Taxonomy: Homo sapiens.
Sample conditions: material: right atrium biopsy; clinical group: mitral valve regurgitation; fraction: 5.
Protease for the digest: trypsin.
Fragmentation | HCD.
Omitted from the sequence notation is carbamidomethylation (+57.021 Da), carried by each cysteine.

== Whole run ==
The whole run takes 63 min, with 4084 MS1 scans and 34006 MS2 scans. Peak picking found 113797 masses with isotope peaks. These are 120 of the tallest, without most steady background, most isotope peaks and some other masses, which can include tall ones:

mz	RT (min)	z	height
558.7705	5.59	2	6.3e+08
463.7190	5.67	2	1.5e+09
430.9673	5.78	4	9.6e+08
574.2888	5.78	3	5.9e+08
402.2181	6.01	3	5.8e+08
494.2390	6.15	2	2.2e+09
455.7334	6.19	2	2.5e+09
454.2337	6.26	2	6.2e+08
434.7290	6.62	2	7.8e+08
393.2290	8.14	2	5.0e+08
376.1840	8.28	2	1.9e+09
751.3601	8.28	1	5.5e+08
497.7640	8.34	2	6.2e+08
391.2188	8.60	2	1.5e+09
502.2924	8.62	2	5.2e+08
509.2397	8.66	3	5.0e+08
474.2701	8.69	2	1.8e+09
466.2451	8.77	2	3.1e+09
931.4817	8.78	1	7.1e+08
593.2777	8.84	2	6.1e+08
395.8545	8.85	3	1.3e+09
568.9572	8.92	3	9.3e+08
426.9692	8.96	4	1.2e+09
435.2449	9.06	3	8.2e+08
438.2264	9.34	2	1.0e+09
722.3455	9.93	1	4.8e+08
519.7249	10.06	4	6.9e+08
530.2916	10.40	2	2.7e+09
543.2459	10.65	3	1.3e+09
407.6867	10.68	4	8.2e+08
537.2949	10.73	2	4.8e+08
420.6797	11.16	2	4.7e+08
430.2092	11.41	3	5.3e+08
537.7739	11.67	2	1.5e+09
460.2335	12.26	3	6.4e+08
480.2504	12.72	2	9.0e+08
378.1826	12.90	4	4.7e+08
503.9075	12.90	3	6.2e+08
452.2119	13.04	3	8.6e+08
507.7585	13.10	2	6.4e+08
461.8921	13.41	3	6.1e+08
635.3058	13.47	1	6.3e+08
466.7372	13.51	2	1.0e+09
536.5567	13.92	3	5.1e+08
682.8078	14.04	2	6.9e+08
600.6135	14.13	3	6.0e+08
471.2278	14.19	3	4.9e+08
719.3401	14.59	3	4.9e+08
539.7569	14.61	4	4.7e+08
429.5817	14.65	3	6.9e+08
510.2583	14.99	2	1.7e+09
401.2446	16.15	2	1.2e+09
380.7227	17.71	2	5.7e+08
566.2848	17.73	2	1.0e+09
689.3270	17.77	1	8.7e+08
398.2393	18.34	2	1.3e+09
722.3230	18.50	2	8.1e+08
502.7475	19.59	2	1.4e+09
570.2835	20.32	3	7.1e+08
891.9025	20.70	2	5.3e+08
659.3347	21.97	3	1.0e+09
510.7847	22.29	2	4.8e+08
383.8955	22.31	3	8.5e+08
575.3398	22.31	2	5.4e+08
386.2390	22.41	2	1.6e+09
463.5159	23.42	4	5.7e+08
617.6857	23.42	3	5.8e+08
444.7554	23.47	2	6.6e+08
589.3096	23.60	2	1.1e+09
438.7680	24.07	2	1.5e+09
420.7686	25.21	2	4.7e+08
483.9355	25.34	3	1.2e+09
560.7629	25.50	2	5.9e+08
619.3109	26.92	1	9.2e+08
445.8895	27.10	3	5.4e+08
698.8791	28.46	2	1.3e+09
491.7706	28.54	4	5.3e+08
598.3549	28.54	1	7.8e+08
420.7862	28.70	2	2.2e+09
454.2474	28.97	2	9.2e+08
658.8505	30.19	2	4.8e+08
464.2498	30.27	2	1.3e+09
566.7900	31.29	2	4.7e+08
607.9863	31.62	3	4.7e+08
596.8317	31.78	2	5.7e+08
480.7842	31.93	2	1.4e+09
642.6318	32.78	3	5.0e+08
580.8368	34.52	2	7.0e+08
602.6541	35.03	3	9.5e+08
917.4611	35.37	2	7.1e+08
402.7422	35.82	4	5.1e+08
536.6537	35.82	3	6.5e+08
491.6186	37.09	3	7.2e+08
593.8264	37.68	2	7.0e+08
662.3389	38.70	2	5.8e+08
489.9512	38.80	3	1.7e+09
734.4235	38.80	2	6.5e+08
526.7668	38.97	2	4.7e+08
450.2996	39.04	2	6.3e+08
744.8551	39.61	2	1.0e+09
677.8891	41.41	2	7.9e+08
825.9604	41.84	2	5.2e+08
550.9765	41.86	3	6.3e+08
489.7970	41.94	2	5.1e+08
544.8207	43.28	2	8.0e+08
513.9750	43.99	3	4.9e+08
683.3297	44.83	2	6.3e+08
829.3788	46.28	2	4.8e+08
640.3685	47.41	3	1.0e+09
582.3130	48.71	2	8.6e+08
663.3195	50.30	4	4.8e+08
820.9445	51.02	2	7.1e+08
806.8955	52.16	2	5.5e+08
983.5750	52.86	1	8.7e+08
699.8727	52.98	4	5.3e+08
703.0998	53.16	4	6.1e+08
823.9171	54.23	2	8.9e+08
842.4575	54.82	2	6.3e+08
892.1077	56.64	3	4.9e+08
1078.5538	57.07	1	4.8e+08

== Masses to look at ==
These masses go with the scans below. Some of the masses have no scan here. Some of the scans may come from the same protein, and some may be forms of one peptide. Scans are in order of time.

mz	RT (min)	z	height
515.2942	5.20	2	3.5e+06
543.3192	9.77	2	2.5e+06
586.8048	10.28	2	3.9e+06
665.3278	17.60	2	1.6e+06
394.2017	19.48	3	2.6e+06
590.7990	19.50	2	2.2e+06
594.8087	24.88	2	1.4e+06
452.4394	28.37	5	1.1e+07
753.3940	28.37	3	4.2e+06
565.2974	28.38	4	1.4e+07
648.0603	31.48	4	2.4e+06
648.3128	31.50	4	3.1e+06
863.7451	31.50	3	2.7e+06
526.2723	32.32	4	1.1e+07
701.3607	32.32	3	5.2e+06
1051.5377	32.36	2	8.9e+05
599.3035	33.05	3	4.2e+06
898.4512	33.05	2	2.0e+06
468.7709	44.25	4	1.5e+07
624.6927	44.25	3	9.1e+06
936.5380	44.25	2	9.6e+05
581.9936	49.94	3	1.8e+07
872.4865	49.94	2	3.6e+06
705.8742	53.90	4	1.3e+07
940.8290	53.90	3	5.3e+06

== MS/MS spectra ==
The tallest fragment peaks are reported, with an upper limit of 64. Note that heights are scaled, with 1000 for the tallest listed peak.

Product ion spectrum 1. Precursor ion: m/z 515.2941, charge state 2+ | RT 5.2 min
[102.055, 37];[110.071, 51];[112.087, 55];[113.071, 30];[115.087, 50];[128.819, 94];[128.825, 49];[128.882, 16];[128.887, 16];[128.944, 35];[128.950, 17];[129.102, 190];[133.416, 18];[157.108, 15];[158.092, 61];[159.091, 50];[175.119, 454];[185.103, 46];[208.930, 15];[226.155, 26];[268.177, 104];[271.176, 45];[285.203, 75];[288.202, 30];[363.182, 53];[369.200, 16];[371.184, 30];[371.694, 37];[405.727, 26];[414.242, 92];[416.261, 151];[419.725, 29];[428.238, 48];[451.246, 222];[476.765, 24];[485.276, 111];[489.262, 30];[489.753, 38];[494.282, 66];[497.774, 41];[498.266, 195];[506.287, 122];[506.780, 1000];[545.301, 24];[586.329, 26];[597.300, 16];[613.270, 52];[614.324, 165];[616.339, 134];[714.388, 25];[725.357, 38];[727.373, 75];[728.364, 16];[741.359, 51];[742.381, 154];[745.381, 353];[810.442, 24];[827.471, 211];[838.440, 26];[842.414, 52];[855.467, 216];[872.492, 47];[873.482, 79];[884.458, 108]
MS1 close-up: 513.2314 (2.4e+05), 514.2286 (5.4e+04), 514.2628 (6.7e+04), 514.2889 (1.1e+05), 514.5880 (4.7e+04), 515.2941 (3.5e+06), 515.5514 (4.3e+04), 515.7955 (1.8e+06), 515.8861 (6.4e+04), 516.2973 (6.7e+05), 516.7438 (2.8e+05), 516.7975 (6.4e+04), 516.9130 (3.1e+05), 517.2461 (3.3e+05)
Peak identities: [(102.055, "imm E"), (112.087, "imm R-NH3"), (157.108, "y1-H2O"), (158.092, "y1-NH3"), (175.119, "y1"), (268.177, "b2-NH3"), (271.176, "y2-NH3"), (285.203, "b2"), (288.202, "y2"), (363.182, "b6-NH3^2+"), (371.694, "b6^2+"), (414.242, "b3"), (416.261, "y3"), (419.725, "b7-NH3^2+"), (428.238, "b7^2+"), (451.246, "y7^2+"), (485.276, "b4"), (506.287, "p-H2O^2+"), (506.780, "p-NH3^2+"), (545.301, "y4"), (586.329, "a5"), (597.300, "b5-NH3"), (614.324, "b5"), (616.339, "y5"), (714.388, "a6"), (725.357, "b6-NH3"), (727.373, "y6-H2O"), (742.381, "b6"), (745.381, "y6"), (827.471, "a7"), (838.440, "b7-NH3"), (855.467, "b7"), (884.458, "y7-NH3")]
Rank 1: KREAEQLR (confidence 0.99)
Protein: Plasmalemma vesicle-associated protein (PLVAP, Q9BX97)

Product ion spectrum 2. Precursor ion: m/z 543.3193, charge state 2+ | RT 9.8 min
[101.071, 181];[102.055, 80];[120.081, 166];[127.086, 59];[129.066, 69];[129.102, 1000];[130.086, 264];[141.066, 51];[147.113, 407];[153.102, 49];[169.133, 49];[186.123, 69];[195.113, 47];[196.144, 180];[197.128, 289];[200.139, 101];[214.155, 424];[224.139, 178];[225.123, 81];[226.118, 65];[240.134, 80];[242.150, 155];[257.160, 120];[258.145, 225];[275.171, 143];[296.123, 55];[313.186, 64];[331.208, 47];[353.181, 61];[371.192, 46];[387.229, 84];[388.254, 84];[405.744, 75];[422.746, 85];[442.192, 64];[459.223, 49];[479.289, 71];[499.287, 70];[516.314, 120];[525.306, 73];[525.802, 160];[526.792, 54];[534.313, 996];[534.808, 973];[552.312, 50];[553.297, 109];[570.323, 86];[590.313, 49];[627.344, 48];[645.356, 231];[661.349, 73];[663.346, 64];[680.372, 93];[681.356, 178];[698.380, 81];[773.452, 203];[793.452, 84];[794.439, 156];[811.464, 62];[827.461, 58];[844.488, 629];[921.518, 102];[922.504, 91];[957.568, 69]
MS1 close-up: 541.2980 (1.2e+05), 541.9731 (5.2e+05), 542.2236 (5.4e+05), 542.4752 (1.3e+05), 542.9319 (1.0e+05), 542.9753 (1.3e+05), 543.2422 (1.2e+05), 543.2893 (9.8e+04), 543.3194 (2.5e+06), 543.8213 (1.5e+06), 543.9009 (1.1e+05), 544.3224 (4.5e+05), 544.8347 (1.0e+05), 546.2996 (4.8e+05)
Peak identities: [(101.071, "a1"), (102.055, "imm E"), (129.102, "y1-H2O"), (130.086, "y1-NH3"), (147.113, "y1"), (200.139, "int. AK"), (214.155, "a2"), (224.139, "b2-H2O"), (225.123, "b2-NH3"), (242.150, "b2"), (257.160, "y2-H2O"), (258.145, "y2-NH3"), (275.171, "y2"), (313.186, "b3"), (353.181, "int. EQL-H2O"), (371.192, "int. EQL"), (387.229, "y6^2+"), (388.254, "y3"), (422.746, "y7^2+"), (479.289, "y8^2+"), (499.287, "y4-NH3"), (516.314, "y4"), (534.313, "p-H2O^2+"), (534.808, "p-NH3^2+"), (552.312, "b5-H2O"), (553.297, "b5-NH3"), (570.323, "b5"), (627.344, "y5-H2O"), (645.356, "y5"), (680.372, "b6-H2O"), (681.356, "b6-NH3"), (698.380, "b6"), (773.452, "y6"), (793.452, "b7-H2O"), (794.439, "b7-NH3"), (811.464, "b7"), (827.461, "y7-NH3"), (844.488, "y7"), (921.518, "b8-H2O"), (922.504, "b8-NH3"), (957.568, "y8")]
Rank 1: QLAKEQLQK (confidence 0.99)
Protein: Plasmalemma vesicle-associated protein (PLVAP, Q9BX97)

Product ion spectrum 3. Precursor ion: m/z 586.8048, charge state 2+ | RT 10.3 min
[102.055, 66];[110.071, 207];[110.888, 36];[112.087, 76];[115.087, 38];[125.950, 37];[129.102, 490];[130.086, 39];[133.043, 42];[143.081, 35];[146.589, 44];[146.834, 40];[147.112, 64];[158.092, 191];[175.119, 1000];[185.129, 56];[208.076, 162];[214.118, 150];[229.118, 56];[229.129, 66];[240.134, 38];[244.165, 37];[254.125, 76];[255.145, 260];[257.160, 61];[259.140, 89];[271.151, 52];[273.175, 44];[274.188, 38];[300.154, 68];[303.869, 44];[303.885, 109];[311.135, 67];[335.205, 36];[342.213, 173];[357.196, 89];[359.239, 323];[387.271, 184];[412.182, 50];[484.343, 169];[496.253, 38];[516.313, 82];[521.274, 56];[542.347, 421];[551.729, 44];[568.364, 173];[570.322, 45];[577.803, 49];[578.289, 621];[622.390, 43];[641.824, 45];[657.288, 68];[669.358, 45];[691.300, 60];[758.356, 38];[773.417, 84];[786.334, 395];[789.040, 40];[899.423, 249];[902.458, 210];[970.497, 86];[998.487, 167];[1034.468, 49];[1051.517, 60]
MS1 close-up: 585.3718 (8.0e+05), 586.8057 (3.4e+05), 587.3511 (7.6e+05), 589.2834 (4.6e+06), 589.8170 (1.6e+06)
Peak identities: [(102.055, "imm E"), (112.087, "imm R-NH3"), (158.092, "y1-NH3"), (175.119, "y1"), (254.125, "b2-NH3"), (257.160, "y2-NH3"), (271.151, "b2"), (274.188, "y2"), (387.271, "y3"), (516.313, "y4"), (521.274, "y8-NH3^2+"), (577.803, "p-H2O^2+"), (578.289, "p-NH3^2+"), (657.288, "b5"), (773.417, "y6"), (786.334, "b6"), (899.423, "b7"), (902.458, "y7"), (970.497, "a8"), (998.487, "b8")]
Rank 1: NREQEEIVR (confidence 0.99)
Protein: Intersectin-2 (ITSN2, Q9NZM3)

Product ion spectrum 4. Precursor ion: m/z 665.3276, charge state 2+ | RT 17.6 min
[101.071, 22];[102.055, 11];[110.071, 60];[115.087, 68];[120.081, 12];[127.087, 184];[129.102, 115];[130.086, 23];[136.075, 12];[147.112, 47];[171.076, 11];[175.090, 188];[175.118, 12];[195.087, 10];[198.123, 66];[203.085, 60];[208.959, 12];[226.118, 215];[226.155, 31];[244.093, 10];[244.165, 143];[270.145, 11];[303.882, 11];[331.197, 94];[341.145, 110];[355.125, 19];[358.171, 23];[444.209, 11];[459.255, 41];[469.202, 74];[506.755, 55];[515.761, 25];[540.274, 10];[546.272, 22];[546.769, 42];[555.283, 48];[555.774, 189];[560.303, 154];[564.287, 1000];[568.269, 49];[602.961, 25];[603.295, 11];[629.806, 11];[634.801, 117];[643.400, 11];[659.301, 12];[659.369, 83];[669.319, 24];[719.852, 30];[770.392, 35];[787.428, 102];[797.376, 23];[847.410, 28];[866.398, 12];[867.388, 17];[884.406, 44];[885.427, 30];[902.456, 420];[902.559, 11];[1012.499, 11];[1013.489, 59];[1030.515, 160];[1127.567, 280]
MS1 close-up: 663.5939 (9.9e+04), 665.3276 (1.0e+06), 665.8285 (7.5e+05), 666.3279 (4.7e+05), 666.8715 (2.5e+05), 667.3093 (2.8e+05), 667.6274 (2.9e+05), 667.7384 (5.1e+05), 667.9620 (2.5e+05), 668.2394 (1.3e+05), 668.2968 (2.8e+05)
Peak identities: [(101.071, "imm Q"), (129.102, "y1-H2O"), (130.086, "y1-NH3"), (147.112, "y1"), (175.090, "a2"), (198.123, "int. PQ-CO"), (203.085, "b2"), (226.118, "int. PQ"), (226.155, "y2-H2O"), (244.093, "int. QD"), (244.165, "y2"), (331.197, "y3"), (341.145, "int. PQD"), (444.209, "int. DQVT"), (459.255, "y4"), (469.202, "int. PQDQ"), (506.755, "y9-H2O^2+"), (515.761, "y9^2+"), (555.283, "y10-H2O^2+"), (555.774, "y10-NH3^2+"), (560.303, "y5"), (564.287, "y10^2+"), (568.269, "int. PQDQV"), (629.806, "y11^2+"), (659.369, "y6"), (669.319, "int. PQDQVT"), (787.428, "y7"), (885.427, "y8-NH3"), (902.456, "y8"), (1012.499, "y9-H2O"), (1013.489, "y9-NH3"), (1030.515, "y9"), (1127.567, "y10")]
Rank 1: AMPQDQVTQSPK (confidence 0.99)
Protein: Isoform 6 of Titin (TTN, Q8WZ42-6)

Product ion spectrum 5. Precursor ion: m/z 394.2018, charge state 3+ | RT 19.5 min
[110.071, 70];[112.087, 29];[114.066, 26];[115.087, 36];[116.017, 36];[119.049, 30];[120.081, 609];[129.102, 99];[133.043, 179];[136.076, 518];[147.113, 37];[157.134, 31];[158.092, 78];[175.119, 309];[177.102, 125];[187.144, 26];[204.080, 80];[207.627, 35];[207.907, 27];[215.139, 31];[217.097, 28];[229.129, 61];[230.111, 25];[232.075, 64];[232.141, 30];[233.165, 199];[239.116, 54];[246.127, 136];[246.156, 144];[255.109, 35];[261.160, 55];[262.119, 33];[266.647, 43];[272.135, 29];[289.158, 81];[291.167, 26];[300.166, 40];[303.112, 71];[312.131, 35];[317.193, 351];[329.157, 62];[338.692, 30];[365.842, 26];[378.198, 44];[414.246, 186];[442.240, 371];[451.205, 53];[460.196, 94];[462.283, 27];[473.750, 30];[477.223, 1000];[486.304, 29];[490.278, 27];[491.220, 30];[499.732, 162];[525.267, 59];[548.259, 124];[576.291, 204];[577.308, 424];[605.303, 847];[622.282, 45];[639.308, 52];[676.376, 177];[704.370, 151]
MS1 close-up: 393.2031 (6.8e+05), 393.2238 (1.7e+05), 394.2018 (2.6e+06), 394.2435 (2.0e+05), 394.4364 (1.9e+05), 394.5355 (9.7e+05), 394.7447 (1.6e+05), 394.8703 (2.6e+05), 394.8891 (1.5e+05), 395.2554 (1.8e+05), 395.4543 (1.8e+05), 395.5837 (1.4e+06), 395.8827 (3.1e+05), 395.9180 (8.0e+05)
Peak identities: [(112.087, "imm R-NH3"), (133.043, "imm C(cam)"), (136.076, "imm Y"), (158.092, "y1-NH3"), (175.119, "y1"), (204.080, "int. CA-CO"), (229.129, "y2-NH3"), (232.075, "int. CA"), (239.116, "y4^2+"), (246.156, "y2"), (255.109, "b2-NH3"), (272.135, "b2"), (300.166, "y3-NH3"), (303.112, "int. CAA"), (312.131, "b3-NH3"), (317.193, "y3"), (329.157, "b3"), (414.246, "a4"), (442.240, "b4"), (460.196, "y4-NH3"), (477.223, "y4"), (490.278, "int. RGLY"), (576.291, "y5"), (577.308, "a5"), (605.303, "b5"), (676.376, "a6"), (704.370, "b6")]
Rank 1: DRGLYVCAAR (confidence 0.99)
Protein: Obscurin-like protein 1 (OBSL1, O75147)

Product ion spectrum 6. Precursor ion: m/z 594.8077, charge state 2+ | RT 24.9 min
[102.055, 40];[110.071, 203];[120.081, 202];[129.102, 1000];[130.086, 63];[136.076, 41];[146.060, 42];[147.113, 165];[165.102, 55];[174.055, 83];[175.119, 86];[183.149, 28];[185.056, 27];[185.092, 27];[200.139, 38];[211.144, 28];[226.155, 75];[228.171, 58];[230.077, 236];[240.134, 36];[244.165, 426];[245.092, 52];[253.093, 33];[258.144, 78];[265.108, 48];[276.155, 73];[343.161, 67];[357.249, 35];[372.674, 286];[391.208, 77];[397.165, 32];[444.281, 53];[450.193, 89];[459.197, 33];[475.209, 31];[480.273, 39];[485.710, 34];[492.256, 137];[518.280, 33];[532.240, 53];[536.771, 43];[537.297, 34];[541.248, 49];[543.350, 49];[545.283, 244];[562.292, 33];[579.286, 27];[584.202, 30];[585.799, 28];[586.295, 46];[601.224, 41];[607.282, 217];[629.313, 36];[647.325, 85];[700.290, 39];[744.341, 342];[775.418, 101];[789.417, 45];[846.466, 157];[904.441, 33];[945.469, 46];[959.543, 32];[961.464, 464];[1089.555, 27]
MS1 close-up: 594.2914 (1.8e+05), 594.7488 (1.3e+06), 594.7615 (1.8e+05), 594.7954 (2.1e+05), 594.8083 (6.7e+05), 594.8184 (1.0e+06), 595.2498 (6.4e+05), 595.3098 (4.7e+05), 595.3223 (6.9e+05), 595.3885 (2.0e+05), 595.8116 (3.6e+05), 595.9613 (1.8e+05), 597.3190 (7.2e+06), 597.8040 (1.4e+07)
Peak identities: [(102.055, "imm E"), (129.102, "y1-H2O"), (130.086, "y1-NH3"), (147.113, "y1"), (230.077, "b2"), (258.144, "y2-H2O"), (276.155, "y2"), (343.161, "b3"), (480.273, "y8^2+"), (518.280, "y4"), (537.297, "y9^2+"), (585.799, "p-H2O^2+"), (586.295, "p-NH3^2+"), (629.313, "y5-H2O"), (647.325, "y5"), (775.418, "y6"), (959.543, "y8")]
Rank 1: DNLAKELEEK (confidence 0.99)
Protein: Plasmalemma vesicle-associated protein (PLVAP, Q9BX97)

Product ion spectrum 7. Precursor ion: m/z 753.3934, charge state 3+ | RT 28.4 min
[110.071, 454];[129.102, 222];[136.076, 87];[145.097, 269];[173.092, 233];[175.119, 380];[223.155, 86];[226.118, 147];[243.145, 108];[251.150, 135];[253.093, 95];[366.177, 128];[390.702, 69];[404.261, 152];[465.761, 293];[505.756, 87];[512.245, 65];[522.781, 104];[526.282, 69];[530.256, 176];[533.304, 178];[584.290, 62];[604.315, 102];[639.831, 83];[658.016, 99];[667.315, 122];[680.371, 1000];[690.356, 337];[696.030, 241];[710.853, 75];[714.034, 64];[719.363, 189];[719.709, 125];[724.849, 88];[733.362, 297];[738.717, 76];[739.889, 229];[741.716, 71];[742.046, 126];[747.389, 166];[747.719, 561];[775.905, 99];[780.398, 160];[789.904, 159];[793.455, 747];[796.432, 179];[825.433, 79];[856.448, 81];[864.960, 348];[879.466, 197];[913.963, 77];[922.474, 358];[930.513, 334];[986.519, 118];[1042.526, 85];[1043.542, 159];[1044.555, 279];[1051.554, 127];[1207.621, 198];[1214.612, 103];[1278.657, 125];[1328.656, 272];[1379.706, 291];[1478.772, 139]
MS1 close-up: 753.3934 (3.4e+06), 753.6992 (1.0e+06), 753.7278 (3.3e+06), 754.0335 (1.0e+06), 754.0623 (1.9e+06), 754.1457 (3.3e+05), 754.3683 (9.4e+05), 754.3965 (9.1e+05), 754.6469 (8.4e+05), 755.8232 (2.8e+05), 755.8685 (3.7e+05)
Peak identities: [(110.071, "imm H"), (136.076, "imm Y"), (145.097, "a2"), (173.092, "b2"), (175.119, "y1"), (223.155, "int. HL-CO"), (243.145, "int. NK"), (251.150, "int. HL"), (253.093, "int. DH"), (366.177, "int. DHL"), (390.702, "b7^2+"), (404.261, "y3"), (465.761, "y7^2+"), (512.245, "b5-H2O"), (522.781, "y8^2+"), (526.282, "b10^2+"), (530.256, "b5"), (533.304, "y4"), (604.315, "y9^2+"), (639.831, "y10^2+"), (658.016, "y16^3+"), (667.315, "b6"), (680.371, "y5"), (690.356, "y11^2+"), (696.030, "y17^3+"), (719.709, "y18^3+"), (724.849, "b13-NH3^2+"), (733.362, "b13^2+"), (739.889, "y12^2+"), (747.389, "p-H2O^3+"), (747.719, "p-NH3^3+"), (780.398, "b7"), (789.904, "b14^2+"), (793.455, "y6"), (796.432, "y13^2+"), (856.448, "y14-NH3^2+"), (864.960, "y14^2+"), (879.466, "b8"), (913.963, "y15-NH3^2+"), (922.474, "y15^2+"), (930.513, "y7"), (986.519, "y16^2+"), (1042.526, "b18^2+"), (1043.542, "y17^2+"), (1044.555, "y8"), (1051.554, "b10"), (1207.621, "y9"), (1214.612, "b11"), (1278.657, "y10"), (1328.656, "b12"), (1379.706, "y11"), (1478.772, "y12")]
Rank 1: TANKDHLVTAYNHLFETKR (confidence 0.99)
Protein: Peptidyl-prolyl cis-trans isomerase FKBP3 (FKBP3, Q00688)

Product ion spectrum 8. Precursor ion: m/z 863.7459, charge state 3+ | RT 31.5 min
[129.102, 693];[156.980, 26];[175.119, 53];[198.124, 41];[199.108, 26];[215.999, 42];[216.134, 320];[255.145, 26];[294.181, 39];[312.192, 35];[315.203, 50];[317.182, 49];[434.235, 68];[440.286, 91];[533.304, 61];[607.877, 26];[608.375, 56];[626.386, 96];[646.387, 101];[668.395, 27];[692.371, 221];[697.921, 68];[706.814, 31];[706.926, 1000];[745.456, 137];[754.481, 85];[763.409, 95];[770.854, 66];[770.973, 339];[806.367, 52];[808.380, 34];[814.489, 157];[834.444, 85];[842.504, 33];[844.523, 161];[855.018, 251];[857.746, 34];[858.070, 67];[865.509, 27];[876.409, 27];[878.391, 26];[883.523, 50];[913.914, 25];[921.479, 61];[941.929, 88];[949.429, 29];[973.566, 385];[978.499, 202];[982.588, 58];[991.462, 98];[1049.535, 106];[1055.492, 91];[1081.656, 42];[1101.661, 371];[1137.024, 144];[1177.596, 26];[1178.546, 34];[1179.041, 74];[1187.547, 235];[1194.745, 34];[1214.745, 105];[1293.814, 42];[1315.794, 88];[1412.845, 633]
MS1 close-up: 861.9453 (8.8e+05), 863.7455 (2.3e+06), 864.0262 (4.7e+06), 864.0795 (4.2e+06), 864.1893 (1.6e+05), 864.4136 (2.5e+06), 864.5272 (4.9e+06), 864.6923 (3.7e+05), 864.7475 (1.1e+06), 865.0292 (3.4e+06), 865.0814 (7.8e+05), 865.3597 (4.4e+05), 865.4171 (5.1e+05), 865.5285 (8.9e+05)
Peak identities: [(175.119, "y1"), (198.124, "b2-H2O"), (199.108, "b2-NH3"), (216.134, "b2"), (317.182, "b3"), (692.371, "y6"), (706.814, "b11^2+"), (763.409, "y7"), (770.854, "b12^2+"), (806.367, "b13^2+"), (834.444, "y8"), (857.746, "p-H2O^3+"), (858.070, "p-NH3^3+"), (876.409, "y16^2+"), (878.391, "b15^2+"), (913.914, "b16^2+"), (921.479, "y9"), (941.929, "y17^2+"), (949.429, "b17^2+"), (978.499, "y10"), (991.462, "y18^2+"), (1049.535, "y11"), (1055.492, "y19^2+"), (1137.024, "y20^2+"), (1177.596, "y12"), (1178.546, "y21-H2O^2+"), (1179.041, "y21-NH3^2+"), (1187.547, "y21^2+")]
Rank 1: SKTYQVMRECEQAGSAAPSVFSR (confidence 0.99)
Protein: Musculoskeletal embryonic nuclear protein 1 (MUSTN1, Q8IVN3)

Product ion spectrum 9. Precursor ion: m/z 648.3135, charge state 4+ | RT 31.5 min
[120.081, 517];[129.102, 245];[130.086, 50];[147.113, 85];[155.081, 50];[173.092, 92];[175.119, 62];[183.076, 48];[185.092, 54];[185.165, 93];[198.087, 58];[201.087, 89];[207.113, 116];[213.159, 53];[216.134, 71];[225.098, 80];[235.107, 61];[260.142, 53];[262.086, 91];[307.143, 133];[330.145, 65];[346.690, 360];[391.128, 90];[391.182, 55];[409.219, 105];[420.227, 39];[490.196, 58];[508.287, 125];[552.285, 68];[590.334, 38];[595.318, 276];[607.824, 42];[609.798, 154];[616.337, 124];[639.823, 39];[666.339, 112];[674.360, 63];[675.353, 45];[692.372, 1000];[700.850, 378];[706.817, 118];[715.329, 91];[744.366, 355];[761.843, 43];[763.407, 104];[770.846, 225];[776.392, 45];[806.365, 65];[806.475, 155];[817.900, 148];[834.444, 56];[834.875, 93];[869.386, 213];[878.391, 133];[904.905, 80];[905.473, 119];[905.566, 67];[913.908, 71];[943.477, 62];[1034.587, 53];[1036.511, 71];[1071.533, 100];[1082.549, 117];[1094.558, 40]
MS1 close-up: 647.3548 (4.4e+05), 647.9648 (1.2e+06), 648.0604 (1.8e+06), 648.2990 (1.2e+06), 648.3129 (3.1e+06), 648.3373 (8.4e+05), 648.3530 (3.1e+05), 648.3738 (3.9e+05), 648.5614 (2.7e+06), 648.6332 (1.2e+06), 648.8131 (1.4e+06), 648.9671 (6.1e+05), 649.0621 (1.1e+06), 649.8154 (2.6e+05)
Peak identities: [(120.081, "imm F"), (175.119, "y1"), (185.092, "int. PS"), (207.113, "int. FS-CO"), (216.134, "b2"), (235.107, "int. FS"), (346.690, "y6^2+"), (409.219, "y3"), (508.287, "y4"), (595.318, "y5"), (674.360, "y6-H2O"), (692.372, "y6"), (706.817, "b11^2+"), (761.843, "b12-H2O^2+"), (763.407, "y7"), (770.846, "b12^2+"), (806.365, "b13^2+"), (834.444, "y8"), (834.875, "b14^2+"), (869.386, "b15-H2O^2+"), (878.391, "b15^2+"), (904.905, "b16-H2O^2+"), (913.908, "b16^2+")]
Rank 1: SKTYQVMRECEQAGSAAPSVFSR via the M+1 peak (confidence 0.99)
Protein: Musculoskeletal embryonic nuclear protein 1 (MUSTN1, Q8IVN3)

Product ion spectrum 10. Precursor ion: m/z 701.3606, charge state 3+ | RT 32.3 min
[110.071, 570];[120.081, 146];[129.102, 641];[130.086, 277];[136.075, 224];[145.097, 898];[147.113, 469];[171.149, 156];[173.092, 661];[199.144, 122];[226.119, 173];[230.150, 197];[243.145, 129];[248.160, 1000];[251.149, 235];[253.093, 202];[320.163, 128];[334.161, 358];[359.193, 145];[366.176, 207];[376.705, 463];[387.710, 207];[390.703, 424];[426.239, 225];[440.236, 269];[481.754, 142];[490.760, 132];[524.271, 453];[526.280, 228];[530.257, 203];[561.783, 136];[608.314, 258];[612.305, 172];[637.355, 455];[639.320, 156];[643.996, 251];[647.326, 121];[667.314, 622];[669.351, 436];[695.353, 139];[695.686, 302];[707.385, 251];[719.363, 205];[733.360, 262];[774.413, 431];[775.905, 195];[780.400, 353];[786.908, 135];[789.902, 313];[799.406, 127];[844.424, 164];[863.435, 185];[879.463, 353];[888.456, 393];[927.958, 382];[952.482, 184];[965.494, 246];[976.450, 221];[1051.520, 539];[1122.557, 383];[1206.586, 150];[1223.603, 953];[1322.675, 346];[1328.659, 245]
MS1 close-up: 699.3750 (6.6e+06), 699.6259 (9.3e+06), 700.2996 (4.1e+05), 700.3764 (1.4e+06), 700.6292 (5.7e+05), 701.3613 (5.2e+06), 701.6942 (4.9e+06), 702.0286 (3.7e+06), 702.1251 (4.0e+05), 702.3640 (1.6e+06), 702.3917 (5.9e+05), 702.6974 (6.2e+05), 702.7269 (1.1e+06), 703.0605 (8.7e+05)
Relative to scan 7, the neutral mass is about 156.10 Da lighter. Recurring here: scan 7's b6, b7, b7^2+, b8, b10^2+, b12, b13^2+ and b14^2+. Shifted by that mass, divided by the ion's charge: that scan's y3 to 248.160 (y2 here), y5 to 524.271 (y4 here), y6 to 637.355 (y5 here), y7 to 774.413 (y6 here), y7^2+ to 387.710 (y6^2+ here).
Peak identities: [(110.071, "imm H"), (120.081, "imm F"), (129.102, "y1-H2O"), (130.086, "y1-NH3"), (136.075, "imm Y"), (145.097, "a2"), (147.113, "y1"), (173.092, "b2"), (230.150, "y2-H2O"), (243.145, "int. NK"), (248.160, "y2"), (251.149, "int. HL"), (253.093, "int. DH"), (334.161, "b6^2+"), (359.193, "y3-H2O"), (366.176, "int. DHL"), (387.710, "y6^2+"), (390.703, "b7^2+"), (440.236, "b8^2+"), (481.754, "b9-H2O^2+"), (490.760, "b9^2+"), (524.271, "y4"), (526.280, "b10^2+"), (530.257, "b5"), (561.783, "y9^2+"), (612.305, "y10^2+"), (637.355, "y5"), (639.320, "a6"), (643.996, "y16^3+"), (667.314, "b6"), (695.353, "p-H2O^3+"), (695.686, "p-NH3^3+"), (733.360, "b13^2+"), (774.413, "y6"), (780.400, "b7"), (786.908, "y13^2+"), (789.902, "b14^2+"), (844.424, "y14^2+"), (863.435, "b15^2+"), (879.463, "b8"), (888.456, "y7"), (927.958, "b16^2+"), (965.494, "y16^2+"), (1051.520, "y8"), (1122.557, "y9"), (1206.586, "y10-NH3"), (1223.603, "y10"), (1322.675, "y11"), (1328.659, "b12")]
Rank 1: TANKDHLVTAYNHLFETK (confidence 0.99)
Protein: Peptidyl-prolyl cis-trans isomerase FKBP3 (FKBP3, Q00688)

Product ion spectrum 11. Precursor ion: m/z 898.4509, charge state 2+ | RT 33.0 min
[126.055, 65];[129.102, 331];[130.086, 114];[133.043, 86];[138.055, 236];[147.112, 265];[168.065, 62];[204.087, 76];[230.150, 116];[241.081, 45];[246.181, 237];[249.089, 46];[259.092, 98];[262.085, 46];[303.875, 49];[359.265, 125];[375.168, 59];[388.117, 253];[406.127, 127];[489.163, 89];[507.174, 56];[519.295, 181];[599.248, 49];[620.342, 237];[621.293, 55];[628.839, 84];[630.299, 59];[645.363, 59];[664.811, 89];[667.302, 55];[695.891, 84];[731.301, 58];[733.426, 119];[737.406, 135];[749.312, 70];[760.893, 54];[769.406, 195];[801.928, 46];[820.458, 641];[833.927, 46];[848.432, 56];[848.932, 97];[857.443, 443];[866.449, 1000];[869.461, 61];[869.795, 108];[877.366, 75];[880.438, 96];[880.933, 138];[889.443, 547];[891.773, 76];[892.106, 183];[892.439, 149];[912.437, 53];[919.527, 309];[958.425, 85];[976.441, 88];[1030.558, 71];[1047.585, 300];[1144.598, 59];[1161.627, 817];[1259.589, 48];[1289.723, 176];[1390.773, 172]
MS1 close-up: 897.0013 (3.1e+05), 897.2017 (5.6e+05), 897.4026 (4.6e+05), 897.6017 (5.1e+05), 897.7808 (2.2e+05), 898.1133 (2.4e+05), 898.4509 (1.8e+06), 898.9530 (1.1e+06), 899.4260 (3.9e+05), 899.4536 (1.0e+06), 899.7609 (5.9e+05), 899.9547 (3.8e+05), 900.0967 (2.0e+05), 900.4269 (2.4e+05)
Peak identities: [(129.102, "y1-H2O"), (130.086, "y1-NH3"), (133.043, "imm C(cam)"), (147.112, "y1"), (230.150, "int. TK"), (241.081, "b2-H2O"), (246.181, "y2"), (249.089, "int. M(ox)T"), (259.092, "b2"), (262.085, "int. TC"), (359.265, "y3"), (375.168, "int. LTC"), (388.117, "b3-H2O"), (406.127, "b3"), (489.163, "b4-H2O"), (507.174, "b4"), (519.295, "y4"), (620.342, "y5"), (630.299, "b11-H2O^2+"), (645.363, "y11^2+"), (695.891, "y12^2+"), (731.301, "b6-H2O"), (733.426, "y6"), (737.406, "y13-CH4SO^2+"), (749.312, "b6"), (760.893, "y13-NH3^2+"), (769.406, "y13^2+"), (801.928, "y14-CH4SO^2+"), (820.458, "y7"), (833.927, "y14^2+"), (866.449, "p-CH4SO^2+"), (877.366, "b7"), (889.443, "p-H2O^2+"), (912.437, "b8-CH4SO"), (919.527, "y8"), (958.425, "b8-H2O"), (976.441, "b8"), (1030.558, "y9-NH3"), (1047.585, "y9"), (1144.598, "y10-NH3"), (1161.627, "y10"), (1259.589, "b11-H2O"), (1289.723, "y11"), (1390.773, "y12")]
Rank 1: EEM(ox)TKNQVSLTCLVK (confidence 0.99)
Protein: Immunoglobulin heavy constant gamma 2 (IGHG2, P01859) (or a close relative)

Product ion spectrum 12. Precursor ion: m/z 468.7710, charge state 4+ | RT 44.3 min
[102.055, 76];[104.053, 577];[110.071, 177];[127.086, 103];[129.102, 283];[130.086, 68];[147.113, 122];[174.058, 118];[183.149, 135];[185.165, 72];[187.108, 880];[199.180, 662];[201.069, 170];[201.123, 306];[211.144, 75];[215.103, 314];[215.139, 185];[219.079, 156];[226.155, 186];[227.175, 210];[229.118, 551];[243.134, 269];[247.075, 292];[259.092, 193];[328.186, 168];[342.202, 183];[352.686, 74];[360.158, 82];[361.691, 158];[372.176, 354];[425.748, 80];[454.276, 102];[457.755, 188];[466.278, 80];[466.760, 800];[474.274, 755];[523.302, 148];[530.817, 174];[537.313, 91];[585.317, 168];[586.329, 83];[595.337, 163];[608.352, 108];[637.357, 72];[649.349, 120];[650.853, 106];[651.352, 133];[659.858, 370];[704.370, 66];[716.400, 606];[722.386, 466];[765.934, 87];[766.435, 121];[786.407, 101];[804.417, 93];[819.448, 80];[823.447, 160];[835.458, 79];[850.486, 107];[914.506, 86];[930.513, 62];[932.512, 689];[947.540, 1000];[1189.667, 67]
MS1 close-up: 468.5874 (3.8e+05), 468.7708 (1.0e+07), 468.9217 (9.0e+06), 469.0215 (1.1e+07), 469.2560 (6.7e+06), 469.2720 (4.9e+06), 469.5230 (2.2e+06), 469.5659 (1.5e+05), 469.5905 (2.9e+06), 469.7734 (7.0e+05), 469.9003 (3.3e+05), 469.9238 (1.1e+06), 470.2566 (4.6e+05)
Peak identities: [(102.055, "imm E"), (129.102, "y1-H2O"), (130.086, "y1-NH3"), (147.113, "y1"), (183.149, "int. IP-CO"), (187.108, "int. DV-CO"), (199.180, "a2"), (201.123, "int. LD-CO"), (211.144, "int. IP"), (215.103, "int. DV"), (215.139, "int. LE-CO"), (226.155, "int. PK"), (227.175, "b2"), (229.118, "int. LD"), (243.134, "int. LE"), (259.092, "int. EE"), (328.186, "int. LDV"), (342.202, "b3"), (372.176, "int. LEE"), (425.748, "y7^2+"), (466.278, "y3"), (474.274, "y8^2+"), (530.817, "y9^2+"), (537.313, "y4"), (586.329, "y10-H2O^2+"), (595.337, "y10^2+"), (608.352, "y5"), (650.853, "y11-H2O^2+"), (651.352, "y11-H2O^2+ M+1"), (659.858, "y11^2+"), (716.400, "y12^2+"), (722.386, "y6"), (765.934, "y13^2+"), (766.435, "y13^2+ M+1"), (823.447, "y14^2+"), (850.486, "y7"), (930.513, "y8-NH3"), (947.540, "y8"), (1189.667, "y10")]
Rank 1: ILDVLEEIPKNAAYRK (confidence 0.99)
Protein: NADH dehydrogenase [ubiquinone] 1 alpha subcomplex subunit 5 (NDUFA5, Q16718)
Likely co-fragmented peptide: MDLLPLHMGLHK (3+), giving b2 247.075, b3 360.158, y4 454.276, y5 585.317, y7 835.458, y8 932.512

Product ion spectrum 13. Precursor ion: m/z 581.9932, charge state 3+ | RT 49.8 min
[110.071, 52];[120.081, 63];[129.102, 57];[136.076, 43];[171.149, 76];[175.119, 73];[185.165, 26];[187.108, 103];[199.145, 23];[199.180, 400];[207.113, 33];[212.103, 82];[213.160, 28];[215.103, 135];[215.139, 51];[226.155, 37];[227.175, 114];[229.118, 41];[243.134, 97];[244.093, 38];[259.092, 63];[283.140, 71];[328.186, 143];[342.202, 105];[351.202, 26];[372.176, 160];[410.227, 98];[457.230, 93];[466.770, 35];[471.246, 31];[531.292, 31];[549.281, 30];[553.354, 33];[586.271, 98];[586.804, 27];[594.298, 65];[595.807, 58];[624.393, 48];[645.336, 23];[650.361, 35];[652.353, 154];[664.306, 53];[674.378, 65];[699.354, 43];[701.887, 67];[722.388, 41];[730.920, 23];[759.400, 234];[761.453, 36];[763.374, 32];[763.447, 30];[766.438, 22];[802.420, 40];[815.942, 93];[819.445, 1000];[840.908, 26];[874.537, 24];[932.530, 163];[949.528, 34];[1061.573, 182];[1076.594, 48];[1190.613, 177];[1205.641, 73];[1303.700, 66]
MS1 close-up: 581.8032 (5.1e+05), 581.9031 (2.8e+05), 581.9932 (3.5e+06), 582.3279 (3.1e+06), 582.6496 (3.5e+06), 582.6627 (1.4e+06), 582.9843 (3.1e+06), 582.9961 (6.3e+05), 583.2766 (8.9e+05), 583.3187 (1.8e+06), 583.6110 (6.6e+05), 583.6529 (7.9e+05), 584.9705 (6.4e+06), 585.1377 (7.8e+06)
Against scan 12, the neutral mass is about 128.10 Da lighter. The peaks in common include that scan's b2 and b3. Shifted by that mass, divided by the ion's charge: that scan's y6 to 594.298 (y5 here), y7 to 722.388 (y6 here), y8 to 819.445 (y7 here), y8^2+ to 410.227 (y7^2+ here), y9^2+ to 466.770 (y8^2+ here).
Peak identities: [(136.076, "imm Y"), (175.119, "y1"), (185.165, "int. VL-CO"), (187.108, "int. DV-CO"), (199.180, "a2"), (213.160, "int. VL"), (215.103, "int. DV"), (215.139, "int. LE-CO"), (226.155, "int. PK"), (227.175, "b2"), (229.118, "int. LD"), (243.134, "int. LE"), (259.092, "int. EE"), (328.186, "int. LDV"), (342.202, "b3"), (372.176, "int. LEE"), (410.227, "y7^2+"), (457.230, "int. DVLE"), (466.770, "y8^2+"), (471.246, "int. VLEE"), (531.292, "y9^2+"), (586.804, "y10-H2O^2+"), (594.298, "y5"), (595.807, "y10^2+"), (645.336, "int. PKNAAY"), (652.353, "y11^2+"), (701.887, "y12^2+"), (722.388, "y6"), (759.400, "y13^2+"), (802.420, "y7-NH3"), (815.942, "y14^2+"), (819.445, "y7"), (932.530, "y8"), (1061.573, "y9"), (1190.613, "y10"), (1303.700, "y11")]
Rank 1: ILDVLEEIPKNAAYR (confidence 0.99)
Protein: NADH dehydrogenase [ubiquinone] 1 alpha subcomplex subunit 5 (NDUFA5, Q16718)

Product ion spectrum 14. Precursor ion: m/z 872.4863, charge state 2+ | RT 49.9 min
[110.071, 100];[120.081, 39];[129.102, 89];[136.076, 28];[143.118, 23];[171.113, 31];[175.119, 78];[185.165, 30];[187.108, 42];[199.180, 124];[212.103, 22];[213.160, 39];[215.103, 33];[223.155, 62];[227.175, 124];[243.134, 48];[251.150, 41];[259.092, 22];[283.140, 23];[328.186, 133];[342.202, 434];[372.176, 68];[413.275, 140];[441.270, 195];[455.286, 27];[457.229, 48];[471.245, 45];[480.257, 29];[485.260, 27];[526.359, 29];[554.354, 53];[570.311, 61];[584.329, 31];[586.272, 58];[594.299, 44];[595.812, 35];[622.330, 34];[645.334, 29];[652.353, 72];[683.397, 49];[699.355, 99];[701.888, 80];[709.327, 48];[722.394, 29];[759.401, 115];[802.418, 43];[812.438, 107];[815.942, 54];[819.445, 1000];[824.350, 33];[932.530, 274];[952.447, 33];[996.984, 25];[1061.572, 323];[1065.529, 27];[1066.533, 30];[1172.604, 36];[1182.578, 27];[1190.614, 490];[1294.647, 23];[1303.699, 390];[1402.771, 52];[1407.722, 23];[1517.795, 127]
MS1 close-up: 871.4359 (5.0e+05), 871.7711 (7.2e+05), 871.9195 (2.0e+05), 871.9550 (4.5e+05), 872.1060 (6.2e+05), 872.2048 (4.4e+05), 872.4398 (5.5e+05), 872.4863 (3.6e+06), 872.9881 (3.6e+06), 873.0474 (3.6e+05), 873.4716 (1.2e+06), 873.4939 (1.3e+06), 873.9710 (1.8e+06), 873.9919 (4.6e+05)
Same neutral mass as scan 13, at another charge and at about the same time. Recurring here: that scan's y9, y10, y10^2+, y11, y11^2+, y12^2+, y13^2+ and y14^2+.
Peak identities: [(136.076, "imm Y"), (175.119, "y1"), (185.165, "int. VL-CO"), (187.108, "int. DV-CO"), (199.180, "a2"), (213.160, "int. VL"), (215.103, "int. DV"), (227.175, "b2"), (243.134, "int. LE"), (259.092, "int. EE"), (328.186, "int. LDV"), (342.202, "b3"), (372.176, "int. LEE"), (413.275, "a4"), (441.270, "b4"), (457.229, "int. DVLE"), (471.245, "int. VLEE"), (480.257, "y4"), (485.260, "int. LEEI"), (526.359, "a5"), (554.354, "b5"), (594.299, "y5"), (595.812, "y10^2+"), (645.334, "int. PKNAAY"), (652.353, "y11^2+"), (683.397, "b6"), (701.888, "y12^2+"), (722.394, "y6"), (759.401, "y13^2+"), (802.418, "y7-NH3"), (812.438, "b7"), (815.942, "y14^2+"), (819.445, "y7"), (932.530, "y8"), (1061.572, "y9"), (1172.604, "y10-H2O"), (1190.614, "y10"), (1303.699, "y11"), (1402.771, "y12"), (1517.795, "y13")]
Rank 1: ILDVLEEIPKNAAYR (confidence 0.99)
Protein: NADH dehydrogenase [ubiquinone] 1 alpha subcomplex subunit 5 (NDUFA5, Q16718)

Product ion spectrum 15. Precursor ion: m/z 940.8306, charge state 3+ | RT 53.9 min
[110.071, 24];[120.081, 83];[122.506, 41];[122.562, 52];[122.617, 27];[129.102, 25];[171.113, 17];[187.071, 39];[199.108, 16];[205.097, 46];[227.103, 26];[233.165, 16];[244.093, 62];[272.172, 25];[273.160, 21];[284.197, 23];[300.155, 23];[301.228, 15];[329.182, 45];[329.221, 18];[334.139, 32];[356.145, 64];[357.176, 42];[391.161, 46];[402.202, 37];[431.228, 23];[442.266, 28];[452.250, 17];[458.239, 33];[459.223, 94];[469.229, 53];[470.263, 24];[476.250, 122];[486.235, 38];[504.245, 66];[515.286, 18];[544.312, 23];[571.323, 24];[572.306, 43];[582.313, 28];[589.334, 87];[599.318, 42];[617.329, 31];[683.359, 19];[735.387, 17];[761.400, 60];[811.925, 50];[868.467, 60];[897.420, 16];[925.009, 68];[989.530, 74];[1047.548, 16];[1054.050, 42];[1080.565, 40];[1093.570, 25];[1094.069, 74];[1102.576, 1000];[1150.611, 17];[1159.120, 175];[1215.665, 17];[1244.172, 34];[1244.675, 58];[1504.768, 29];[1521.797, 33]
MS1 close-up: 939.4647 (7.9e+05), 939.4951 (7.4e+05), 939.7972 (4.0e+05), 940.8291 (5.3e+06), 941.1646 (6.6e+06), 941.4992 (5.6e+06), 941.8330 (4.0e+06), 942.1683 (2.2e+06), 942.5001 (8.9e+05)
Peak identities: [(110.071, "imm H"), (120.081, "imm F"), (171.113, "int. GL"), (187.071, "int. GE"), (199.108, "int. TP"), (205.097, "b2"), (227.103, "int. PE"), (244.093, "int. GEG"), (272.172, "y2"), (284.197, "int. GLL"), (300.155, "int. EGL"), (334.139, "b3"), (356.145, "int. PEE"), (357.176, "int. GEGL"), (391.161, "b4"), (469.229, "int. LPEE"), (476.250, "a5"), (486.235, "b5-H2O"), (504.245, "b5"), (582.313, "int. PEEIL"), (589.334, "a6"), (599.318, "b6-H2O"), (617.329, "b6"), (683.359, "int. PEEILT"), (761.400, "y12^2+"), (811.925, "y13^2+"), (868.467, "y14^2+"), (925.009, "y15^2+"), (989.530, "y16^2+"), (1047.548, "y8"), (1054.050, "y17^2+"), (1093.570, "y18-H2O^2+"), (1094.069, "y18-NH3^2+"), (1102.576, "y18^2+"), (1150.611, "y19-NH3^2+"), (1159.120, "y19^2+"), (1215.665, "y20^2+"), (1244.172, "y21^2+"), (1244.675, "y21^2+ M+1"), (1504.768, "y12-NH3"), (1521.797, "y12")]
Rank 1: FGEGLLPEEILTPTLYHGYYVRPR (confidence 0.99)
Protein: Heat shock protein beta-2 (HSPB2, Q16082)

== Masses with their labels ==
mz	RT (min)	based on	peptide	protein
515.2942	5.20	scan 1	KREAEQLR	PLVAP
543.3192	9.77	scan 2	QLAKEQLQK	PLVAP
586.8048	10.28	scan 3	NREQEEIVR	ITSN2
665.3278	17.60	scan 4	AMPQDQVTQSPK	TTN
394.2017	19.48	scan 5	DRGLYVCAAR	OBSL1
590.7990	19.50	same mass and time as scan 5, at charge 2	DRGLYVCAAR	OBSL1
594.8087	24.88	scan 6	DNLAKELEEK	PLVAP
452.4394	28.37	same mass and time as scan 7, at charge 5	TANKDHLVTAYNHLFETKR	FKBP3
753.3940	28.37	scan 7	TANKDHLVTAYNHLFETKR	FKBP3
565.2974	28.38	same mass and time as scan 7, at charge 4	TANKDHLVTAYNHLFETKR	FKBP3
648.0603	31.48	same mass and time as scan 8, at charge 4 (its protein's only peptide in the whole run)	SKTYQVMRECEQAGSAAPSVFSR	MUSTN1 (rests on one peptide)
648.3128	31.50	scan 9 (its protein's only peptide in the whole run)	SKTYQVMRECEQAGSAAPSVFSR via the M+1 peak	MUSTN1 (rests on one peptide)
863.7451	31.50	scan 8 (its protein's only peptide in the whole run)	SKTYQVMRECEQAGSAAPSVFSR	MUSTN1 (rests on one peptide)
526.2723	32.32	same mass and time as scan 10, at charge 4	TANKDHLVTAYNHLFETK	FKBP3
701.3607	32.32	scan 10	TANKDHLVTAYNHLFETK	FKBP3
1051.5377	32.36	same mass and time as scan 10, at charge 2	TANKDHLVTAYNHLFETK	FKBP3
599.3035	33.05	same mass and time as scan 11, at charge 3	EEM(ox)TKNQVSLTCLVK	IGHG2 (or a close relative)
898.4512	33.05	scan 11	EEM(ox)TKNQVSLTCLVK	IGHG2 (or a close relative)
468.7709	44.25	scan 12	ILDVLEEIPKNAAYRK	NDUFA5
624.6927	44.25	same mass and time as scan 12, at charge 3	ILDVLEEIPKNAAYRK	NDUFA5
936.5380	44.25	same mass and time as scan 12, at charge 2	ILDVLEEIPKNAAYRK	NDUFA5
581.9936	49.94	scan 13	ILDVLEEIPKNAAYR	NDUFA5
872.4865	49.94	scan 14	ILDVLEEIPKNAAYR	NDUFA5
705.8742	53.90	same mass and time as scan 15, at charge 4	FGEGLLPEEILTPTLYHGYYVRPR	HSPB2
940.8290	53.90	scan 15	FGEGLLPEEILTPTLYHGYYVRPR	HSPB2

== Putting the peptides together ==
- Scans 1, 2 and 6: 3 peptides of Plasmalemma vesicle-associated protein (PLVAP, Q9BX97). These scans cover residues 212-220 and 359-376 of its 442 residues.
- Scans 7 and 10: 2 peptides of Peptidyl-prolyl cis-trans isomerase FKBP3 (FKBP3, Q00688). These scans cover residues 53-71 of its 224 residues.
- Scans 12, 13 and 14: 2 peptides of NADH dehydrogenase [ubiquinone] 1 alpha subcomplex subunit 5 (NDUFA5, Q16718). These scans cover residues 31-46 of its 116 residues.